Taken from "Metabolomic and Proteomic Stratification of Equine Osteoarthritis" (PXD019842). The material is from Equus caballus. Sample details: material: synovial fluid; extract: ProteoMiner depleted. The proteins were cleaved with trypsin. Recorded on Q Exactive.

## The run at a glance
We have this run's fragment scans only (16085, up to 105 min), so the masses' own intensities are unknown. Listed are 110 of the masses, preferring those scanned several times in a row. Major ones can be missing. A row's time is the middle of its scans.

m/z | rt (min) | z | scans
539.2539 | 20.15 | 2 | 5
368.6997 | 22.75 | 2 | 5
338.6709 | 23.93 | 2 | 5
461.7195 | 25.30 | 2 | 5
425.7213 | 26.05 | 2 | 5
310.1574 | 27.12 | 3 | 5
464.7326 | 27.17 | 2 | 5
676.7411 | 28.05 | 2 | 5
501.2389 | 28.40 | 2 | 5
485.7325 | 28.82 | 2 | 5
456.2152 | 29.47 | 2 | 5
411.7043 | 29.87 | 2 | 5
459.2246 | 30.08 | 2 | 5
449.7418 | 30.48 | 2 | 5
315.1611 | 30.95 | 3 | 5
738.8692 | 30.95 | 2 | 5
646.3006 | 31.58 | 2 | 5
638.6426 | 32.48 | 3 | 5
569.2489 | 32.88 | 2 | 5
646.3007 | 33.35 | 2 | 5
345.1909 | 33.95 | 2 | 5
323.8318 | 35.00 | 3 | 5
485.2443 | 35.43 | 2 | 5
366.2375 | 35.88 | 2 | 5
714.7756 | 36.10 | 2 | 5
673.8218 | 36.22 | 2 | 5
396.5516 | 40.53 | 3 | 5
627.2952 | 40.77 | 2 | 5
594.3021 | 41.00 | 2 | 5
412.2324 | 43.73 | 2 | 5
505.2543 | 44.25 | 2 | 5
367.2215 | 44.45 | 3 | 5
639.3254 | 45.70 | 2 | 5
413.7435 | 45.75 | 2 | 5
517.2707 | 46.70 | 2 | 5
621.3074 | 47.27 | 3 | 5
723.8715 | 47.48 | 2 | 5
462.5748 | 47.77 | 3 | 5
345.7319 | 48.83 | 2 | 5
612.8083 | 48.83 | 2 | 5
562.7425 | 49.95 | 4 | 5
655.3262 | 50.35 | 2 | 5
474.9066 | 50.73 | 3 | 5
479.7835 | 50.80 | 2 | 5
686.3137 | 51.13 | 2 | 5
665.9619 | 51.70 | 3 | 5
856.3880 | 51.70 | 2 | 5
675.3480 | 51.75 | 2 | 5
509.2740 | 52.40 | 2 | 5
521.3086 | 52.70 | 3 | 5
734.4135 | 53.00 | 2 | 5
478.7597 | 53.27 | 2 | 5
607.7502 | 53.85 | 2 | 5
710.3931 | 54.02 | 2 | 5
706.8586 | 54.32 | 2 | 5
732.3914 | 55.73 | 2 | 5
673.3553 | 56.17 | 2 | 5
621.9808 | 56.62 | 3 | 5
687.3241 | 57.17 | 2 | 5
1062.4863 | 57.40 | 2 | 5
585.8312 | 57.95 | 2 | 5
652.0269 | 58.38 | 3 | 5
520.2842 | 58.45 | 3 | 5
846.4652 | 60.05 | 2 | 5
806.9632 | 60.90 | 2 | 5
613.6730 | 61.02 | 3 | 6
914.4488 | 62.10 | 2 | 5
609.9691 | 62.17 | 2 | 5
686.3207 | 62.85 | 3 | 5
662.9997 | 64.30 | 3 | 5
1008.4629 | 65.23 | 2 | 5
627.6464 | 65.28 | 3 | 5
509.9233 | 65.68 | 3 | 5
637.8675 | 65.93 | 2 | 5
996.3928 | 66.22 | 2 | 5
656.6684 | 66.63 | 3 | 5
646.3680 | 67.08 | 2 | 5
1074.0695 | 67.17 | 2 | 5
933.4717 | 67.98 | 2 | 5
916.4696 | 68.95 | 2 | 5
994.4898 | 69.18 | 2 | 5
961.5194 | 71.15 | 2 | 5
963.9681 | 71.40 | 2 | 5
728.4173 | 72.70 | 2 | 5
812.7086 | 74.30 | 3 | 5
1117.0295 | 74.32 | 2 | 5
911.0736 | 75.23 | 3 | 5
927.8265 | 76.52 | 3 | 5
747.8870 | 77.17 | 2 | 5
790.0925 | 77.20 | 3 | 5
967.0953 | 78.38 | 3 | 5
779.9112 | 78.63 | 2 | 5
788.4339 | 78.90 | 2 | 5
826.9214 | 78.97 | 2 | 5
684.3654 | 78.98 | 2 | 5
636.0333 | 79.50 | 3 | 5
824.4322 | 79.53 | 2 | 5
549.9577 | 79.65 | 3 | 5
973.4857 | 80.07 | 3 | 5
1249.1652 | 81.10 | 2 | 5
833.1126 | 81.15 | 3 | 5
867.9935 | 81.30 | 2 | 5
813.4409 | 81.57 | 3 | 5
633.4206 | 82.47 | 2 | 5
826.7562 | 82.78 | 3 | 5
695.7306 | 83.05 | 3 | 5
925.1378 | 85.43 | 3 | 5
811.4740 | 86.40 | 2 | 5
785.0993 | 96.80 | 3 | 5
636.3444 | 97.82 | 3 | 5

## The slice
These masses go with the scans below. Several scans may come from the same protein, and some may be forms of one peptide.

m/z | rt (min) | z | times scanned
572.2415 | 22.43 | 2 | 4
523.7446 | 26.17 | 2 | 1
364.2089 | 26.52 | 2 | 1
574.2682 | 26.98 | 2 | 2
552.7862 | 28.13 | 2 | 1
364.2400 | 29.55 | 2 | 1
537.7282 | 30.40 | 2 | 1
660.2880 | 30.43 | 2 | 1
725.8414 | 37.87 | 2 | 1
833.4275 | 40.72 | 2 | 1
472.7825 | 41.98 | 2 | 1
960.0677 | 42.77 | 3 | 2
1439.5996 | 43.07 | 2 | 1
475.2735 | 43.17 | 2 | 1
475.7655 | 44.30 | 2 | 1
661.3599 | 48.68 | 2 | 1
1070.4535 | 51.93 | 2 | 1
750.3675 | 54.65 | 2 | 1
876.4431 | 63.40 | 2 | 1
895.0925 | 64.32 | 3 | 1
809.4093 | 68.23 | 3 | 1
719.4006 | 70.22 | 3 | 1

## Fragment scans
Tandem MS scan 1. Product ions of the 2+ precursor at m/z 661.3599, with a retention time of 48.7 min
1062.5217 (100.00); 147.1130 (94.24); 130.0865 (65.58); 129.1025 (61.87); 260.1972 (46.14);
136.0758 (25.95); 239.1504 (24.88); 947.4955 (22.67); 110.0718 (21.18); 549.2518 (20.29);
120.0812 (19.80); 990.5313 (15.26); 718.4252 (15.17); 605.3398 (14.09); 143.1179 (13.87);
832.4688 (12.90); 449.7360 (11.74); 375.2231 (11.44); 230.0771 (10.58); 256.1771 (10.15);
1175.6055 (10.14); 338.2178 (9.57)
What each peak is:
y(1) +K	147.1130
y(2) +L	260.1972
y(3) +D	375.2231
b(2) +VR	256.1771
b(5) +VYS	605.3398
b(6) +L	718.4252
b(7) +N	832.4688
b(8) +D	947.4955
b(9) +D	1062.5217
b(10) +L	1175.6055
y(1)-H2O	129.1025
y(1)-NH3	130.0865
b(2)-NH3	239.1504
b(3)-NH3	338.2178
internal ND	230.0771
immonium Y	136.0758
Matches: {"VRVYSLNDDLK": 0.99}
Source protein: Complement C5 (C5, A0A9L0RMF3)

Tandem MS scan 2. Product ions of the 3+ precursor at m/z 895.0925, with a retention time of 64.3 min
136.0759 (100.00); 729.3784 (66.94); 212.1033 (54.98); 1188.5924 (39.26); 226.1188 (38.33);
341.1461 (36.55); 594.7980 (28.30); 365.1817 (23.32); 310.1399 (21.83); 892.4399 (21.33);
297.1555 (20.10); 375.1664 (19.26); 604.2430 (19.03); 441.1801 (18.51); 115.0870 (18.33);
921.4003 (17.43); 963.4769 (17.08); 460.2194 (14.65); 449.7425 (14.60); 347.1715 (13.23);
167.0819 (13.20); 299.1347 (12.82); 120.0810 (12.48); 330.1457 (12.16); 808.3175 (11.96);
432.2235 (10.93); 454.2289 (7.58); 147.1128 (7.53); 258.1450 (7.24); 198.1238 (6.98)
What each peak is:
y(1) +K	147.1128
y(6)	729.3784
y(7) +Y	892.4399
y(8) +A	963.4769
y(10) +PQ	1188.5924
y(10) 2+	594.7980
b(7)	808.3175
b(8) +I	921.4003
y(2)-H2O	258.1450
b(3)-H2O	310.1399
b(4)-H2O	441.1801
b(5)-H2O	604.2430
internal PQ-CO	198.1238
internal PN	212.1033
internal PQ	226.1188
internal PQA	297.1555
internal SPN	299.1347
internal PTM	330.1457
internal PNE	341.1461
internal PNY	375.1664
internal PNEI	454.2289
internal YPQA	460.2194
immonium Y	136.0759
Matches: {"EPTMYGEILSPNYPQAYPNEIEK": 0.90}
Source protein: Complement C1s subcomponent (C1S, A0A9L0SXE9)

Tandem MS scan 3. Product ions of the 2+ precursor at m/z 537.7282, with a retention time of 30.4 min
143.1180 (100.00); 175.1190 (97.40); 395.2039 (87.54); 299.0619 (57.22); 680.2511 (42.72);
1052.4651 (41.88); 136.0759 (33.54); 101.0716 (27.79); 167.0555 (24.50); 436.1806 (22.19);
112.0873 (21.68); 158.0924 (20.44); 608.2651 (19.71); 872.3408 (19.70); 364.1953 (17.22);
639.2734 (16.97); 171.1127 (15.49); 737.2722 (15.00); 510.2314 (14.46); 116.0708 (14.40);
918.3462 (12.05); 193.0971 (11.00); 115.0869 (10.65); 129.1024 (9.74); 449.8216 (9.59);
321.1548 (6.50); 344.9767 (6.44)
What each peak is:
y(1) +R	175.1190
y(3) +GY	395.2039
y(4) +D	510.2314
y(5) +E	639.2734
b(2) +GL	171.1127
b(4) +QD[+21.9819]	436.1806
b(6) +ED	680.2511
b(7) +G	737.2722
y(1)-NH3	158.0924
y(2)-NH3	321.1548
a(2)	143.1180
immonium Q	101.0716
immonium R-NH3	112.0873
immonium Y	136.0759
Matches: {"GLQDEDGYR with a sodium ion in place of a proton (+21.982 Da); the site is not settled": 0.90}
Source protein: C4a anaphylatoxin (LOC100059239, A0A9L0R7H5)

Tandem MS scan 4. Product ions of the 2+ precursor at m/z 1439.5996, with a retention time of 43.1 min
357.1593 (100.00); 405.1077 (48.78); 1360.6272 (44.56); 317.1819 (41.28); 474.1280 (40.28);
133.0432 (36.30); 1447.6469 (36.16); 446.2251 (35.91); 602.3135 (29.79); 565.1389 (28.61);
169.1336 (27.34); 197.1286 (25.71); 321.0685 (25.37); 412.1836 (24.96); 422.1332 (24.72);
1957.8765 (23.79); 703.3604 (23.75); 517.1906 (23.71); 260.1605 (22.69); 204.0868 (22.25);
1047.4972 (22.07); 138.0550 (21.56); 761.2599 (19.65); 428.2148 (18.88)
What each peak is:
y(2) +P[+15.9949]K	260.1605
y(3) +G	317.1819
y(4) +E	446.2251
y(6) +GV	602.3135
y(7) +T	703.3604
y(10) +DQT	1047.4972
y(13) +PTD	1360.6272
y(14) +S	1447.6469
b(3) +DEC[+57.0215]	405.1077
b(4) +C[+57.0215]	565.1389
b(6) +PV	761.2599
y(4)-H2O	428.2148
internal PV-CO	169.1336
internal PV	197.1286
internal C[+57.0215]C[+57.0215]	321.0685
internal C[+57.0215]PV	357.1593
internal PEGQ	412.1836
internal C[+57.0215]C[+57.0215]PV	517.1906
immonium C(cam)	133.0432
Matches: {"DEC[+57.0215]C[+57.0215]PVC[+57.0215]PEGQVSPTDDQTTGVEGP[+15.9949]K": 0.40, "another sequence or form": 0.60}
Source protein: Collagen type I alpha 1 chain (COL1A1, A0A9L0RB71), if the peptide is right

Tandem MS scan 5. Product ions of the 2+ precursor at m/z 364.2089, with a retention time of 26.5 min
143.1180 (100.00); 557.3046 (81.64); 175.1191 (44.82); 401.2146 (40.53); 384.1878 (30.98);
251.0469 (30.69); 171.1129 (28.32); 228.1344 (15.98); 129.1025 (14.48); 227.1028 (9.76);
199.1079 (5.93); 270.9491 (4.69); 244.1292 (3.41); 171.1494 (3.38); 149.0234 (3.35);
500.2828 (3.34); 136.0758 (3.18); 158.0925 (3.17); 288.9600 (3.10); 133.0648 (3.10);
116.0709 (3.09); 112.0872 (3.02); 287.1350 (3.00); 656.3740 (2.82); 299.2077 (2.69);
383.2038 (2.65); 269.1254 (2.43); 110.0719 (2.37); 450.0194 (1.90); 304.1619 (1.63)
What each peak is:
y(1) +R	175.1191
y(2) +E	304.1619
y(3) +P	401.2146
y(4) +V	500.2828
y(5) +G	557.3046
y(6) +V	656.3740
b(2) +AV	171.1129
b(3) +G	228.1344
y(1)-NH3	158.0925
y(2)-NH3	287.1350
y(3)-H2O	383.2038
y(3)-NH3	384.1878
a(2)	143.1180
internal PE-CO	199.1079
internal PE	227.1028
immonium R-NH3	112.0872
Matches: {"AVGVPER": 0.50, "AVGVEPR": 0.20, "another sequence or form": 0.30}
These differ by one swap of neighbours.

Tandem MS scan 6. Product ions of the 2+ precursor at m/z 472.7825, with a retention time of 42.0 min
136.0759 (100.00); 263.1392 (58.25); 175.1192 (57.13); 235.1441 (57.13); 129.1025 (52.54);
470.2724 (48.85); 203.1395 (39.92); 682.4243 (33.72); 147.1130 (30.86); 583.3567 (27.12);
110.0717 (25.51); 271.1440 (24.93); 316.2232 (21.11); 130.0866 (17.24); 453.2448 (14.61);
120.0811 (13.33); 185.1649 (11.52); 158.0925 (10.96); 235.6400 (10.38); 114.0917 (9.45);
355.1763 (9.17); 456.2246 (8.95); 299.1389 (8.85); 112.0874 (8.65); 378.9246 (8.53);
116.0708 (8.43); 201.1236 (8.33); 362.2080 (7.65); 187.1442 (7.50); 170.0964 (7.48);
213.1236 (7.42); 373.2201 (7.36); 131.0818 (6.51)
What each peak is:
y(1) +R	175.1192
y(3) +PT	373.2201
y(4) +P	470.2724
y(4) 2+	235.6400
y(5) +L	583.3567
y(6) +V	682.4243
b(2) +VY	263.1392
b(3) +V	362.2080
y(1)-NH3	158.0925
y(4)-NH3	453.2448
a(2)	235.1441
immonium R-NH3	112.0874
immonium Y	136.0759
Matches: {"VYVLPPTR": 0.99}
Source protein: Ig mu chain C region (IGHM, A0A3Q2H908)

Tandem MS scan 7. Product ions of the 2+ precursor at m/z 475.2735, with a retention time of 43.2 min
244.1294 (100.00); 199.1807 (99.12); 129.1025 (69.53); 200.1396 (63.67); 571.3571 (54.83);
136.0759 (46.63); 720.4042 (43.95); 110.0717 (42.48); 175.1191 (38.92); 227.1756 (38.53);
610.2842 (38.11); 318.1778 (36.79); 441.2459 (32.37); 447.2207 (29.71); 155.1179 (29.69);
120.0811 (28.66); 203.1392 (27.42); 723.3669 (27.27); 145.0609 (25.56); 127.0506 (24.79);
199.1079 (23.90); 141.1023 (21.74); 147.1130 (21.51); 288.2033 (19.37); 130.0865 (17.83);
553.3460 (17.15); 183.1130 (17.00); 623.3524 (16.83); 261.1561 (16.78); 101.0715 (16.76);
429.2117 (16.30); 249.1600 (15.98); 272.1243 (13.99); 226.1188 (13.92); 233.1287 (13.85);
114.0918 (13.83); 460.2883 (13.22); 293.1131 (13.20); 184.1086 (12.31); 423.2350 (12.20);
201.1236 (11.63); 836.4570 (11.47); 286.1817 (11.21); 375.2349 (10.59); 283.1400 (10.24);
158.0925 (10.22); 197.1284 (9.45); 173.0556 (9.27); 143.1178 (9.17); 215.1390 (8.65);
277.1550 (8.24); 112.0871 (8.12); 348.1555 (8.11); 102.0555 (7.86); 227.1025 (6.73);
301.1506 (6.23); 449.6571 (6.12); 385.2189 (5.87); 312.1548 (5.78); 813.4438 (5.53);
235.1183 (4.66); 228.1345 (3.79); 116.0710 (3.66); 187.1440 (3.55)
What each peak is:
y(1) +K	147.1130
y(2) +N	261.1561
y(3) +G	318.1778
y(4) +E	447.2207
y(5) +Y	610.2842
y(6) +I	723.3669
y(7) +L	836.4570
b(2) +LL	227.1756
y(1)-H2O	129.1025
y(1)-NH3	130.0865
y(2)-NH3	244.1294
y(3)-NH3	301.1506
y(4)-H2O	429.2117
a(2)	199.1807
immonium E	102.0555
immonium Y	136.0759
Matches: {"LLIYEGNK": 0.99}
Source protein: a variant or close relative of Immmunoglobulin lambda light chain variable region (IGL, A0A0A1E532)

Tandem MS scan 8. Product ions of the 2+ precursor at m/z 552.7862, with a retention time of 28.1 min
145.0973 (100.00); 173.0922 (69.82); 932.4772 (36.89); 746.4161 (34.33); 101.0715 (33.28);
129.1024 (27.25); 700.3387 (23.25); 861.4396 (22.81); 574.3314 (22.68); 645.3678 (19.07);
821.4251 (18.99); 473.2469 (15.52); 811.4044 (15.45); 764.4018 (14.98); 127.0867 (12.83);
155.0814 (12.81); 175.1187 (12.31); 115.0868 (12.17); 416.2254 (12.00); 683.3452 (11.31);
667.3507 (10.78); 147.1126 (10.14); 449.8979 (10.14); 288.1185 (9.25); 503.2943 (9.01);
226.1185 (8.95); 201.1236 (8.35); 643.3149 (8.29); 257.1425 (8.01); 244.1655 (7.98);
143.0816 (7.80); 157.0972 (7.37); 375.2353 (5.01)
What each peak is:
y(1) +R	175.1187
y(3) +IS	375.2353
y(4) +Q	503.2943
y(5) +A	574.3314
y(6) +A	645.3678
y(7) +T	746.4161
y(8) +D	861.4396
y(9) +A	932.4772
b(2) +TA	173.0922
b(2)-H2O	155.0814
b(3)-H2O	226.1185
a(2)	145.0973
internal AA-CO	115.0868
internal AA	143.0816
internal IS	201.1236
internal ADT	288.1185
immonium Q	101.0715
Matches: {"TAADTAAQISR": 0.99}
Source protein: Ig-like domain-containing protein (A0A3Q2HJE2)

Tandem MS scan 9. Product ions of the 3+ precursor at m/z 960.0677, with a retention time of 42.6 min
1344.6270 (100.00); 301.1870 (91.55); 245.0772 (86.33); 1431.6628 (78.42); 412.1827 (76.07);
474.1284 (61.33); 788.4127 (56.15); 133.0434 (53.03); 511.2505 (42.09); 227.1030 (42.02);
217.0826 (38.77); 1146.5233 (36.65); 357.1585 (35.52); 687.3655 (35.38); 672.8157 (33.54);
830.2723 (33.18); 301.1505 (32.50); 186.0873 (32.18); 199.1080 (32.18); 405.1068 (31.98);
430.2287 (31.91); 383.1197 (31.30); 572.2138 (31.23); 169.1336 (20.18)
What each peak is:
y(3) +GPK	301.1870
y(4) +E	430.2287
y(7) +TGV	687.3655
y(8) +T	788.4127
y(11) +DDQ	1146.5233
y(13) +PT	1344.6270
y(13) 2+	672.8157
y(14) +S	1431.6628
b(2) +DE	245.0772
b(3) +C[+57.0215]	405.1068
a(2)	217.0826
internal GQ	186.0873
internal PT	199.1080
internal PE	227.1030
internal VC[+57.0215]P	357.1585
internal PEGQ	412.1827
internal PEGQV	511.2505
immonium C(cam)	133.0434
Matches: {"DEC[+57.0215]C[+57.0215]P[+15.9949]VC[+57.0215]PEGQVSPTDDQTTGVEGPK": 0.20, "DEC[+57.0215]C[+57.0215]PVC[+57.0215]P[+15.9949]EGQVSPTDDQTTGVEGPK": 0.20, "another sequence or form": 0.60}
The site of the modification is ambiguous.
Source protein: Collagen type I alpha 1 chain (COL1A1, A0A9L0RB71), if the peptide is right

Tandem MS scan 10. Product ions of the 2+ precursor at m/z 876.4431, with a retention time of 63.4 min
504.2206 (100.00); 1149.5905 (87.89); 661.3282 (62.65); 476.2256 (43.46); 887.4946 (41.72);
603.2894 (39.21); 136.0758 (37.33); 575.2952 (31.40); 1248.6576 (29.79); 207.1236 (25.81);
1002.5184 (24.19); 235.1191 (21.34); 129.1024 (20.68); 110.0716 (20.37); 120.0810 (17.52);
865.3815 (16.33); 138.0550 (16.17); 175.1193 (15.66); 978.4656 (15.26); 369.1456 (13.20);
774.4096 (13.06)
What each peak is: no assignments
Matches: no confident match

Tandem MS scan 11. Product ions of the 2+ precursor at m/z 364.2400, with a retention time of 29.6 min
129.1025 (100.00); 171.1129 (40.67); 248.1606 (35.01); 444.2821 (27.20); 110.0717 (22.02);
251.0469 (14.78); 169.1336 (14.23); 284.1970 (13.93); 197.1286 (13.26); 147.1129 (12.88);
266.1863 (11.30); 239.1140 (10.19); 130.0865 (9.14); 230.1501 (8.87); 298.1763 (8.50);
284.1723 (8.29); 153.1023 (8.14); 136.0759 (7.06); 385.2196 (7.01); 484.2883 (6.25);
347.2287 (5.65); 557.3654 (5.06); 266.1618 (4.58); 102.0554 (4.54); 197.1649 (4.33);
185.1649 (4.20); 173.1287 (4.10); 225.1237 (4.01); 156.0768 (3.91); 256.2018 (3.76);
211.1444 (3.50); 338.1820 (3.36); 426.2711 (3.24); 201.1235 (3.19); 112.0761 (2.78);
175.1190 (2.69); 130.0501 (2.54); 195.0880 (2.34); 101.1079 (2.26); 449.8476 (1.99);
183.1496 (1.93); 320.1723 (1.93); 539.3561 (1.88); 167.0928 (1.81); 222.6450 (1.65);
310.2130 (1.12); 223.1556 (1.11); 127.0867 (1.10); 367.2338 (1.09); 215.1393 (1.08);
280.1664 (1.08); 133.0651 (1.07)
What each peak is:
y(1) +K	147.1129
y(2) +T	248.1606
y(3) +V	347.2287
y(4) +P	444.2821
y(4) 2+	222.6450
y(5) +I	557.3654
b(2) +IG	171.1129
b(3) +I	284.1970
y(1)-H2O	129.1025
y(1)-NH3	130.0865
y(2)-H2O	230.1501
y(4)-H2O	426.2711
y(5)-H2O	539.3561
b(2)-H2O	153.1023
b(3)-H2O	266.1863
a(3)	256.2018
internal PV-CO	169.1336
internal VT-CO	173.1287
internal IP-CO	183.1496
internal PV	197.1286
internal VT	201.1235
internal IP	211.1444
internal PVT-H2O	280.1664
internal PVT	298.1763
internal IPV	310.2130
internal GIPV	367.2338
immonium K	101.1079
Matches: {"IGIPVTK": 0.98}
Source protein: Protein arginine methyltransferase 9 (PRMT9, F7CHT6)

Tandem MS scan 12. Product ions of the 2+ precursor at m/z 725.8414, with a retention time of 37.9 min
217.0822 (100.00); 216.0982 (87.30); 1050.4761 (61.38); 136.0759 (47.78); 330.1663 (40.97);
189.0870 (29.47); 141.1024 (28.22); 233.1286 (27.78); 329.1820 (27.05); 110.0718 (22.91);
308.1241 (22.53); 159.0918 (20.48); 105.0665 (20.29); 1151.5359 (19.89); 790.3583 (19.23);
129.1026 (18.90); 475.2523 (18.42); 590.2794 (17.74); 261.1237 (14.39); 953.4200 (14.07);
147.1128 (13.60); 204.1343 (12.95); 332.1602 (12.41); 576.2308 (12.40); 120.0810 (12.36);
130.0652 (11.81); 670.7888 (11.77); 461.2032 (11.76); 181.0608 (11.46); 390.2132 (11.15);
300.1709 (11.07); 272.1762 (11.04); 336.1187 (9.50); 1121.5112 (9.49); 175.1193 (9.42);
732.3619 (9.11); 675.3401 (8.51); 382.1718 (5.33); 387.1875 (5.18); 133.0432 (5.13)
What each peak is:
y(1) +K	147.1128
y(4) +AQE	475.2523
y(5) +D	590.2794
y(7) +AE	790.3583
y(8) +Y	953.4200
y(9) +P	1050.4761
y(10) +A	1121.5112
b(2) +SQ[+0.9840]	217.0822
b(3) +L	330.1663
b(7)	732.3619
y(1)-H2O	129.1026
y(3)-NH3	387.1875
a(2)	189.0870
internal PY-CO	233.1286
internal PY	261.1237
internal APY	332.1602
internal PYAE	461.2032
internal PYAED	576.2308
immonium Y	136.0759
Matches: {"SQ[+0.9840]LAPYAEDAQEK": 0.98}
Source protein: Apolipoprotein A-IV (APOA4, A0A5F5PEE6)

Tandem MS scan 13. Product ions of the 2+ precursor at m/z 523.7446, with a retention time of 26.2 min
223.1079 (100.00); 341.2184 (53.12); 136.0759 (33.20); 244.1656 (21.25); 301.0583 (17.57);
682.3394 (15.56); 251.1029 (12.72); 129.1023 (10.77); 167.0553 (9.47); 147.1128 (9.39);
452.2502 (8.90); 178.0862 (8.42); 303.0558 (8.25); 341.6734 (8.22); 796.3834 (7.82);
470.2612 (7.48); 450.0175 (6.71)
What each peak is:
y(1) +K	147.1128
y(2) +P	244.1656
y(3) +P	341.2184
y(4) +E	470.2612
y(6) +PD	682.3394
y(6) 2+	341.6734
y(7) +N	796.3834
b(2) +SY	251.1029
y(1)-H2O	129.1023
y(4)-H2O	452.2502
a(2)	223.1079
immonium Y	136.0759
Matches: {"SYNPDEPPK": 0.99}
Source protein: Fibrinogen gamma chain (FGG, F6W2Y1)

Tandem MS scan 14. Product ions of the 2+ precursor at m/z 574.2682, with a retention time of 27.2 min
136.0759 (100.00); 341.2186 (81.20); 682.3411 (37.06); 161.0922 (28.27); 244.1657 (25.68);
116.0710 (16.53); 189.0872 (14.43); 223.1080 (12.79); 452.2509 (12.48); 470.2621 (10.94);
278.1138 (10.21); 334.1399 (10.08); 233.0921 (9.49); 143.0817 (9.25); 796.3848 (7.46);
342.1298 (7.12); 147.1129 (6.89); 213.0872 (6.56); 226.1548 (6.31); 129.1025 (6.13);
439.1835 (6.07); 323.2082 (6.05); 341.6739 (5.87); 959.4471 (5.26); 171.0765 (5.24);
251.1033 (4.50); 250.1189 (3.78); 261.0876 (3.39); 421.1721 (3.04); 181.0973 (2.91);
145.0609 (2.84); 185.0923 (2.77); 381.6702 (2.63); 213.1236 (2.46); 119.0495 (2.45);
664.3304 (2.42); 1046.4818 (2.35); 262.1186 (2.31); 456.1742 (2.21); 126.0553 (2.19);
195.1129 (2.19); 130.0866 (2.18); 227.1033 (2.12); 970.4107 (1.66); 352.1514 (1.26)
Against scan 13, the neutral mass is about 101.05 Da heavier. Recurring here: that scan's y(1), y(2), y(3), y(4), y(6), y(6) 2+ and y(7). Moved by the same mass: that scan's b(2) to 352.1514 (b(3) here).
What each peak is:
y(1) +K	147.1129
y(2) +P	244.1657
y(3) +P	341.2186
y(4) +E	470.2621
y(6) +PD	682.3411
y(6) 2+	341.6739
y(7) +N	796.3848
y(8) +Y	959.4471
y(9) +S	1046.4818
b(2) +TS	189.0872
b(3) +Y	352.1514
y(1)-H2O	129.1025
y(1)-NH3	130.0866
y(2)-H2O	226.1548
y(3)-H2O	323.2082
y(4)-H2O	452.2509
y(6)-H2O	664.3304
b(2)-H2O	171.0765
b(3)-H2O	334.1399
a(2)	161.0922
internal PD-CO	185.0923
internal PP	195.1129
internal PD	213.0872
internal SY-CO	223.1080
internal EP	227.1033
internal SY-H2O	233.0921
internal YN-CO	250.1189
internal SY	251.1033
internal YN	278.1138
internal PDE	342.1298
internal PDEP	439.1835
internal NPDE	456.1742
immonium Y	136.0759
Matches: {"TSYNPDEPPK": 0.99}
Source protein: Fibrinogen gamma chain (FGG, F6W2Y1)

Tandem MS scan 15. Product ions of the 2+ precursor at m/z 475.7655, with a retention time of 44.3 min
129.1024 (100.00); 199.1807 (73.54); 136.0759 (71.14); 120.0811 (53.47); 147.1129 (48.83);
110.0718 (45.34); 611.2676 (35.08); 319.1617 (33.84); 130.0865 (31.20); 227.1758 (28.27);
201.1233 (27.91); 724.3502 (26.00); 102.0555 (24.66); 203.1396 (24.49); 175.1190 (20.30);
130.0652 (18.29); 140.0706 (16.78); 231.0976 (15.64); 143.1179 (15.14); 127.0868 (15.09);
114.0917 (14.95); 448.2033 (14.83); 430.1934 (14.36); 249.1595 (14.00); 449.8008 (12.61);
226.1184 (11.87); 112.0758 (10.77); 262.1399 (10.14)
Compared with scan 7, this peptide measures about 0.98 Da heavier. Recurring here: that scan's b(2) and y(1). Moved by the same mass: scan 7's y(2) to 262.1399, y(3) to 319.1617, y(4) to 448.2033, y(5) to 611.2676, y(6) to 724.3502.
What each peak is:
y(1) +K	147.1129
y(2) +N[+0.9840]	262.1399
y(3) +G	319.1617
y(4) +E	448.2033
y(5) +Y	611.2676
y(6) +I	724.3502
b(2) +LL	227.1758
y(1)-H2O	129.1024
y(1)-NH3	130.0865
y(4)-H2O	430.1934
a(2)	199.1807
immonium E	102.0555
immonium Y	136.0759
Matches: {"LLIYEGN[+0.9840]K": 0.99}
Source protein: a variant or close relative of Immmunoglobulin lambda light chain variable region (IGL, A0A0A1E532)

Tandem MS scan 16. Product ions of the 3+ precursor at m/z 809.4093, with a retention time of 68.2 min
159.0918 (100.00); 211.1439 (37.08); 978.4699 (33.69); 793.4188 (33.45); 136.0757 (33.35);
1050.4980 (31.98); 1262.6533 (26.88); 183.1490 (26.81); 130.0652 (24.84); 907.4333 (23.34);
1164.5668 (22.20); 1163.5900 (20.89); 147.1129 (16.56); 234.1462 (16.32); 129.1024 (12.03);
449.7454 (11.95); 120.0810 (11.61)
What each peak is:
y(1) +K	147.1129
y(2) +S	234.1462
y(9)	907.4333
y(10) +A	978.4699
y(11) +W	1164.5668
b(2) +[+26.0157]-LA	211.1439
b(8)	793.4188
b(10) +PC[+57.0215]	1050.4980
b(11) +L	1163.5900
b(12) +V	1262.6533
y(1)-H2O	129.1024
a(2)	183.1490
immonium W	159.0918
Matches: {"[+26.0157]-LAVTTHGSPC[+57.0215]LVWASSDAEALSK": 0.35, "another sequence or form": 0.65}
Source protein: Prothrombin (F2, F7BFJ1), if the peptide is right

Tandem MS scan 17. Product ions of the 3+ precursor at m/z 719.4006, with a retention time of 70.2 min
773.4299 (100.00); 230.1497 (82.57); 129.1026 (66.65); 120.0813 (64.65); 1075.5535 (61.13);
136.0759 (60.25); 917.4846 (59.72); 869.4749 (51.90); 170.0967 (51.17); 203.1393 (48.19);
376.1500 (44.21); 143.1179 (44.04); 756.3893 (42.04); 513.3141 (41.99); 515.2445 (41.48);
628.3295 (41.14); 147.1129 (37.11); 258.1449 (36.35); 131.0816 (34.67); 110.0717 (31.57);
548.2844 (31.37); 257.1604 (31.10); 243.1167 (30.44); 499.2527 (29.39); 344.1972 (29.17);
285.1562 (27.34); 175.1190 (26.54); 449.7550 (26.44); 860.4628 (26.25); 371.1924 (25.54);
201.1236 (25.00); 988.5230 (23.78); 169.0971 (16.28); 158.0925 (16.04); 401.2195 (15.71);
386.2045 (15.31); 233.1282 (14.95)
What each peak is:
y(1) +R	175.1190
y(5)	513.3141
y(5) 2+	257.1604
y(7) +PY	773.4299
y(8) +S	860.4628
y(9) +G	917.4846
y(10) +A	988.5230
y(11) +S	1075.5535
b(2) +[+57.0215]-TV	258.1449
b(3) +Q	386.2045
b(4) +E	515.2445
b(5) +L	628.3295
b(6) +Q	756.3893
b(7) +L	869.4749
y(1)-NH3	158.0925
a(1)	131.0816
a(2)	230.1497
internal PA	169.0971
internal QEL	371.1924
internal QELQ	499.2527
immonium Y	136.0759
Matches: {"[+57.0215]-TVQELQLLVSAGSPYPAVAR": 0.40, "another sequence or form": 0.60}
Source protein: C4a anaphylatoxin (LOC100059239, A0A9L0R7H5), if the peptide is right

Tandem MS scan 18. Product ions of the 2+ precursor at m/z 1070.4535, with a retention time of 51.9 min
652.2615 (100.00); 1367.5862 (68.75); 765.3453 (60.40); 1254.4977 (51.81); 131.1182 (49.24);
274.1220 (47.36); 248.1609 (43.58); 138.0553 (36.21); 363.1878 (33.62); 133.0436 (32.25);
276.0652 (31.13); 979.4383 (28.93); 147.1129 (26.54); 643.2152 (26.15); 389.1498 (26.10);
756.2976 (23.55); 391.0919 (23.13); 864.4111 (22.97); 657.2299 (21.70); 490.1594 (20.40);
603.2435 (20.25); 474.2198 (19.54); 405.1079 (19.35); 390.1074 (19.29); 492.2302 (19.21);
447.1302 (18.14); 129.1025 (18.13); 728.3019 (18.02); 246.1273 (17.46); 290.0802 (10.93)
What each peak is:
y(1) +K	147.1129
y(2) +T	248.1609
y(3) +D	363.1878
y(4) +E	492.2302
y(5) +C[+57.0215]	652.2615
y(6) +I	765.3453
y(7) +V	864.4111
y(8) +D	979.4383
y(10) +C[+57.0215]D	1254.4977
y(11) +L	1367.5862
b(2) +IC[+57.0215]	274.1220
b(3) +D	389.1498
y(1)-H2O	129.1025
y(4)-H2O	474.2198
b(6)-NH3	657.2299
b(7)-NH3	756.2976
a(2)	246.1273
internal C[+57.0215]D	276.0652
internal C[+57.0215]E	290.0802
internal C[+57.0215]DN	390.1074
internal C[+57.0215]DD	391.0919
internal C[+57.0215]ED	405.1079
internal C[+57.0215]DNG	447.1302
internal C[+57.0215]DDV	490.1594
immonium C(cam)	133.0436
Matches: {"IC[+57.0215]DNGNVLC[+57.0215]DDVIC[+57.0215]EDTK": 0.99}
Source protein: Collagen type I alpha 1 chain (COL1A1, A0A9L0RB71)

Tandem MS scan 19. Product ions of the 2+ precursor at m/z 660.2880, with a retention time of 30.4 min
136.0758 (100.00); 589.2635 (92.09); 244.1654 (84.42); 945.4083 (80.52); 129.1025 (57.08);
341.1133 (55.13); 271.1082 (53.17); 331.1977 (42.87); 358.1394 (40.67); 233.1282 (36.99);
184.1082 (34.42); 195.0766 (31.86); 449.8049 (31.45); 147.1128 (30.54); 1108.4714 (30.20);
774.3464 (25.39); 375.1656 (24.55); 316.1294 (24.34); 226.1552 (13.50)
What each peak is: no assignments
Matches: no confident match

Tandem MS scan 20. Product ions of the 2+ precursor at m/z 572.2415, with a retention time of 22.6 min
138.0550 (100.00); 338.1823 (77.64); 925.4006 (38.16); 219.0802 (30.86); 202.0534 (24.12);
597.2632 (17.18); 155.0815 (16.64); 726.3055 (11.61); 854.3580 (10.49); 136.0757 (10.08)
What each peak is:
y(2) +YR	338.1823
y(5) +SGD	597.2632
y(6) +E	726.3055
y(7) +Q	854.3580
y(8) +A	925.4006
b(2) +AM[+15.9949]	219.0802
b(2)-CH4SO	155.0815
immonium Y	136.0757
Matches: {"AM[+15.9949]AQESGDYR": 0.99}
Source protein: C4a anaphylatoxin (LOC100059239, A0A9L0R7H5)

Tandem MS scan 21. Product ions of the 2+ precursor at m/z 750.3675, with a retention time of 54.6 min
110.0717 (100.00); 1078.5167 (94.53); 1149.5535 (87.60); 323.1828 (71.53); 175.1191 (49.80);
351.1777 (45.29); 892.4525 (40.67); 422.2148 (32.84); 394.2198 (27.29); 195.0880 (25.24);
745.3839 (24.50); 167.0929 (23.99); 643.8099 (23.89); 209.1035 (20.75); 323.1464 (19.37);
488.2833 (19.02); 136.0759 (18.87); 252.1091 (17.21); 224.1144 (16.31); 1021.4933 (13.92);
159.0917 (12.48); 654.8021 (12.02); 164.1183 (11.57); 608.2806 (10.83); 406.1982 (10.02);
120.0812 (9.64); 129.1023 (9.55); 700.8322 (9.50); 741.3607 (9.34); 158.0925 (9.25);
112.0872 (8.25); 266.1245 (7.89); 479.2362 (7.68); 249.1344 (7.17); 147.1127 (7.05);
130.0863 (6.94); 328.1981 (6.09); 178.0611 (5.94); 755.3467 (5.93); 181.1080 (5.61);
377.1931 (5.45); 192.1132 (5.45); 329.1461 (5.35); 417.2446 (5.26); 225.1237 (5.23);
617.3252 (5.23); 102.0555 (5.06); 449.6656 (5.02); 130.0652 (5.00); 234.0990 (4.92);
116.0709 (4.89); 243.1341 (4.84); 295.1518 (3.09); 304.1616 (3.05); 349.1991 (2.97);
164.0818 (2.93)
What each peak is:
y(1) +R	175.1191
y(2) +E	304.1616
y(3) +L	417.2446
y(4) +A	488.2833
y(5) +E	617.3252
y(7) +GA	745.3839
y(8) +F	892.4525
y(9) +E	1021.4933
y(10) +G	1078.5167
y(11) +A	1149.5535
y(12) 2+ +H	643.8099
y(14) 2+ +GG	700.8322
b(4)	351.1777
b(5) +A	422.2148
b(6) +G	479.2362
b(7) +E	608.2806
b(8) +F	755.3467
y(1)-NH3	158.0925
a(2)	129.1023
a(4)	323.1828
a(5)	394.2198
precursor-H2O 2+	741.3607
internal GH-CO	167.0929
internal HA-CO	181.1080
internal GH	195.0880
internal HA	209.1035
internal LE-H2O	225.1237
internal LE	243.1341
internal GGH	252.1091
internal GHA	266.1245
internal GGHA	323.1464
internal GAEA	329.1461
immonium E	102.0555
immonium H	110.0717
immonium R-NH3	112.0872
immonium F	120.0812
Matches: {"VGGHAGEFGAEALER": 0.99}
Source protein: a variant or close relative of Hemoglobin subunit alpha (HBA, P01958)

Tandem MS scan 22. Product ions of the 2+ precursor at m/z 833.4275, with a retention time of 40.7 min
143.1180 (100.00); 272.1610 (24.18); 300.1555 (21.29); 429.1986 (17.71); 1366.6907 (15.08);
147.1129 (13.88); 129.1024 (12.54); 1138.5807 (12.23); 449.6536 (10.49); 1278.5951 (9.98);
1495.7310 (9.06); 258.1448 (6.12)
What each peak is:
y(1) +K	147.1129
y(9)	1138.5807
y(11) +EV	1366.6907
y(12) +E	1495.7310
b(2) +[+57.0215]-LE	300.1555
b(3) +E	429.1986
b(10)	1278.5951
y(1)-H2O	129.1024
y(2)-NH3	258.1448
a(1)	143.1180
a(2)	272.1610
Matches: {"[+57.0215]-LEEVNTYRTDLQK": 0.80, "LE[+57.0215]EVNTYRTDLQK": 0.05, "another sequence or form": 0.15}
The site of the modification is ambiguous.
Source protein: Apolipoprotein A-IV (APOA4, A0A5F5PEE6)

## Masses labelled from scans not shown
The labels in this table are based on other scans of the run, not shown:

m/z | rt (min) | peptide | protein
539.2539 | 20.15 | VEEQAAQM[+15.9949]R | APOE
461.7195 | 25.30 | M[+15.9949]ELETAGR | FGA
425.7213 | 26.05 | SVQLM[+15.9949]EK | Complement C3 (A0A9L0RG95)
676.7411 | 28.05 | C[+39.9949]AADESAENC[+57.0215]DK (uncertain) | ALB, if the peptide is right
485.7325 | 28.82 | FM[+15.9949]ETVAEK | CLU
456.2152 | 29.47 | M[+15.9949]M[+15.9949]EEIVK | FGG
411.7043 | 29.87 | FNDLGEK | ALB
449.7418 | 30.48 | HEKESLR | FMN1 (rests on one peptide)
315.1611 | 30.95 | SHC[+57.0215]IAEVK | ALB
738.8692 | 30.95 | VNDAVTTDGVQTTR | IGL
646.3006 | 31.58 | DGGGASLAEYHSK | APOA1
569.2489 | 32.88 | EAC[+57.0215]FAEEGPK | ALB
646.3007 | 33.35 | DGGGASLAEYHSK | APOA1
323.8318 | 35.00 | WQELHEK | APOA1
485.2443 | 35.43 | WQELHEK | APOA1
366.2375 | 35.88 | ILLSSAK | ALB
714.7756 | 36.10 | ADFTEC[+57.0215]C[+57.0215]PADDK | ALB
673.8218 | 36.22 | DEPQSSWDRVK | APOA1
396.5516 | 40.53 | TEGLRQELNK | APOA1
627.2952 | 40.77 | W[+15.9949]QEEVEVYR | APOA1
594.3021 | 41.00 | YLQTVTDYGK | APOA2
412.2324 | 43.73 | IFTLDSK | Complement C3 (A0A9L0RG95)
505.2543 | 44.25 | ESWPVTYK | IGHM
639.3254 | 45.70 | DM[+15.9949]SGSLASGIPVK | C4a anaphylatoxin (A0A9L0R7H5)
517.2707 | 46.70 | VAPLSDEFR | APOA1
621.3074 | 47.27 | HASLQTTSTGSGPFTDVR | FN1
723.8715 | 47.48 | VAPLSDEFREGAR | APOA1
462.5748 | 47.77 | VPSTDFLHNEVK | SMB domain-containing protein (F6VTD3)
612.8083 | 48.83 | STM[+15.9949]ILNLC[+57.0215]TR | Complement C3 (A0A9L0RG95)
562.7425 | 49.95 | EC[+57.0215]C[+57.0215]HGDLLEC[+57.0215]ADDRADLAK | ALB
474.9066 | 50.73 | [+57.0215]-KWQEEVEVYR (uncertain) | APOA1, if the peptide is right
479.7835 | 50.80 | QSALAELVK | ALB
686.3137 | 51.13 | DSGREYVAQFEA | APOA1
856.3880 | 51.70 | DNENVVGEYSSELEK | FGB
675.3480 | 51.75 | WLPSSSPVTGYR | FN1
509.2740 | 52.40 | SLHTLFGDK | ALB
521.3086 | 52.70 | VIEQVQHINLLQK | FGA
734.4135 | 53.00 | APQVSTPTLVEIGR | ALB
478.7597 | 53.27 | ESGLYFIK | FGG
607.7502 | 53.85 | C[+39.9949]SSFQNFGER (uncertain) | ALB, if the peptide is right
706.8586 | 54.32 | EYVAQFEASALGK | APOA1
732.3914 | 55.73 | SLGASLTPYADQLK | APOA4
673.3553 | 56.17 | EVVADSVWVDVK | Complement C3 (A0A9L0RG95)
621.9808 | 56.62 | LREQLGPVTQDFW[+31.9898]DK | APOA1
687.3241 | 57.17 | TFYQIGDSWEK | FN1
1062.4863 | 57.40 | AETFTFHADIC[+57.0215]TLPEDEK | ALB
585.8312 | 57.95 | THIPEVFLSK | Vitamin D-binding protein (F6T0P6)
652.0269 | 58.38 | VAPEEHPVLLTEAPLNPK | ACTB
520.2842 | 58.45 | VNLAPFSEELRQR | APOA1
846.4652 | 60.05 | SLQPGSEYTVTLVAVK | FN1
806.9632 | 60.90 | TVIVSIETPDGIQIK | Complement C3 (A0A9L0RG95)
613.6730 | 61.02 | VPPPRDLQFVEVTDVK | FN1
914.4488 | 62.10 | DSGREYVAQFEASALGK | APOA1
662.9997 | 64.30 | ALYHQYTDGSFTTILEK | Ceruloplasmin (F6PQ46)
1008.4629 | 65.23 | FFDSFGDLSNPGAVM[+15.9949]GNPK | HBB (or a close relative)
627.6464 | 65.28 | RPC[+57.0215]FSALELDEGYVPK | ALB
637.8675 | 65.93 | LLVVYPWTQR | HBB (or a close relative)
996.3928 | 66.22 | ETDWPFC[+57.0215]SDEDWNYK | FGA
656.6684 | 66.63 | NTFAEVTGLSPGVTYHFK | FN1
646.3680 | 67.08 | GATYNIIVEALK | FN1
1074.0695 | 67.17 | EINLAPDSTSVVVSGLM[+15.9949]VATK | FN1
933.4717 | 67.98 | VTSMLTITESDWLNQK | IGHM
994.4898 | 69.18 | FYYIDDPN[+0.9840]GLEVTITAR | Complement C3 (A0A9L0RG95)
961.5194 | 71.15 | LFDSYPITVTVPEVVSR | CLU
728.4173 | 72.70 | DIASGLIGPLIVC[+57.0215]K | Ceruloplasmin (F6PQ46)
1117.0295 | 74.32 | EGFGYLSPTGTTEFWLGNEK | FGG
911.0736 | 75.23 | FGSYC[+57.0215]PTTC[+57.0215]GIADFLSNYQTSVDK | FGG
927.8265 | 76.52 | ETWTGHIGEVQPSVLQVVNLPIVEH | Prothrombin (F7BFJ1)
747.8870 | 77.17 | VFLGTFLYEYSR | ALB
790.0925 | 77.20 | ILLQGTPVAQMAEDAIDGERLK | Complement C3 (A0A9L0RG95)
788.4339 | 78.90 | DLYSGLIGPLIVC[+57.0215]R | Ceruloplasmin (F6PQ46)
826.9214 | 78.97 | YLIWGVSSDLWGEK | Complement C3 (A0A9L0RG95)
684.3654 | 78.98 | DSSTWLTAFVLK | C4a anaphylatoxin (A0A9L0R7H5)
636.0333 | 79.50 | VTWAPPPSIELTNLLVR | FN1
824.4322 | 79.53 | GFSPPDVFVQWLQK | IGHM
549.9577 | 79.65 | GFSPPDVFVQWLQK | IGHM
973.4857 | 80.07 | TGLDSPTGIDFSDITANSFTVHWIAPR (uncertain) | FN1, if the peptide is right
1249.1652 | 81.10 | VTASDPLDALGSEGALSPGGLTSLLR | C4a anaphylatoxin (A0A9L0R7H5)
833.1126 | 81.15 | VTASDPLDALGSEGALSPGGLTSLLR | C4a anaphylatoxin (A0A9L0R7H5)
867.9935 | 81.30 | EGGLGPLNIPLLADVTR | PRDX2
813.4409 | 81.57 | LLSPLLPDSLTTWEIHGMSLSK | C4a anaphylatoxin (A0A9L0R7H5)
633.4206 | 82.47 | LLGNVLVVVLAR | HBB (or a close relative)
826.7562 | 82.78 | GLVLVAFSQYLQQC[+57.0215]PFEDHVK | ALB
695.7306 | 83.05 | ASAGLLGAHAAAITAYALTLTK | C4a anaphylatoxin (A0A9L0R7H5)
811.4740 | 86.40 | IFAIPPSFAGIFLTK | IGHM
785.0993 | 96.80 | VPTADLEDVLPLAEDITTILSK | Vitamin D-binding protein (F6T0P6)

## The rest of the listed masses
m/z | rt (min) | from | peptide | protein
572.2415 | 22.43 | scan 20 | AM[+15.9949]AQESGDYR | C4a anaphylatoxin (A0A9L0R7H5)
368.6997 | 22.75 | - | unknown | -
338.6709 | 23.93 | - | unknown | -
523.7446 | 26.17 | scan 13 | SYNPDEPPK | FGG
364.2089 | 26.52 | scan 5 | AVGVPER (uncertain) | -
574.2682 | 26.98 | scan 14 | TSYNPDEPPK | FGG
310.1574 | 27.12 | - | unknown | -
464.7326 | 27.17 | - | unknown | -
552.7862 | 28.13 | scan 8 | TAADTAAQISR | Ig-like domain-containing protein (A0A3Q2HJE2)
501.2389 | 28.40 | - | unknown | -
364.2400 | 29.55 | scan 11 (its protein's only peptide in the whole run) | IGIPVTK | PRMT9 (rests on one peptide)
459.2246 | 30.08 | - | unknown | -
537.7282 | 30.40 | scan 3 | GLQDEDGYR plus a sodium ion in place of a proton (+21.982 Da), site not determined | C4a anaphylatoxin (A0A9L0R7H5)
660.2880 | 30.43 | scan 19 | unknown | -
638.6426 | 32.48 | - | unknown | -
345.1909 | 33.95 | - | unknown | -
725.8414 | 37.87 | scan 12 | SQ[+0.9840]LAPYAEDAQEK | APOA4
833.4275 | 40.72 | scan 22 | [+57.0215]-LEEVNTYRTDLQK (site uncertain) | APOA4
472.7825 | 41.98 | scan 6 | VYVLPPTR | IGHM
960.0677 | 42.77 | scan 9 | DEC[+57.0215]C[+57.0215]P[+15.9949]VC[+57.0215]PEGQVSPTDDQTTGVEGPK (only a guess) | COL1A1, if the peptide is right
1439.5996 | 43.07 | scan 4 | DEC[+57.0215]C[+57.0215]PVC[+57.0215]PEGQVSPTDDQTTGVEGP[+15.9949]K (only a guess) | COL1A1, if the peptide is right
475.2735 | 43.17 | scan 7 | LLIYEGNK | a variant or close relative of IGL
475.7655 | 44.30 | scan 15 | LLIYEGN[+0.9840]K | a variant or close relative of IGL
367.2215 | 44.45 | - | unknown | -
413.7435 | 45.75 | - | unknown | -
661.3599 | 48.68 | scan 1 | VRVYSLNDDLK | Complement C5 (A0A9L0RMF3)
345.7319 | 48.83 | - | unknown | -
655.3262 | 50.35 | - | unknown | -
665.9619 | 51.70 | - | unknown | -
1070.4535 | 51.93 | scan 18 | IC[+57.0215]DNGNVLC[+57.0215]DDVIC[+57.0215]EDTK | COL1A1
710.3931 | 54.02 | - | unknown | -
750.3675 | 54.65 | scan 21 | VGGHAGEFGAEALER | a variant or close relative of HBA
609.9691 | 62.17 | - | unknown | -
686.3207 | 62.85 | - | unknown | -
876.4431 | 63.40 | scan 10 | unknown | -
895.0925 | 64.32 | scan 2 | EPTMYGEILSPNYPQAYPNEIEK | C1S
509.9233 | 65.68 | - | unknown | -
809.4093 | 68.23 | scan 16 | [+26.0157]-LAVTTHGSPC[+57.0215]LVWASSDAEALSK (only a guess) | Prothrombin (F7BFJ1), if the peptide is right
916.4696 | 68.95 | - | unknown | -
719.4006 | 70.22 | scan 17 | [+57.0215]-TVQELQLLVSAGSPYPAVAR (only a guess) | C4a anaphylatoxin (A0A9L0R7H5), if the peptide is right
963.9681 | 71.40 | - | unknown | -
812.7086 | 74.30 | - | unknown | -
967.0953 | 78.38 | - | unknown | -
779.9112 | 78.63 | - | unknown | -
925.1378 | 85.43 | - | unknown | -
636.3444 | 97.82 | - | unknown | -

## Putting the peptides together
- Scans 3 and 20: 2 peptides of C4a anaphylatoxin (LOC100059239, A0A9L0R7H5). These scans cover residues 1219-1228 and 1605-1613 of its 1744 residues. Scan 17 may belong here too.
- Scans 12 and 22: 2 peptides of Apolipoprotein A-IV (APOA4, A0A5F5PEE6). These scans cover residues 66-78 and 221-233 of its 381 residues.
- Scans 13 and 14: 2 peptides of Fibrinogen gamma chain (FGG, F6W2Y1). These scans cover residues 92-101 of its 444 residues.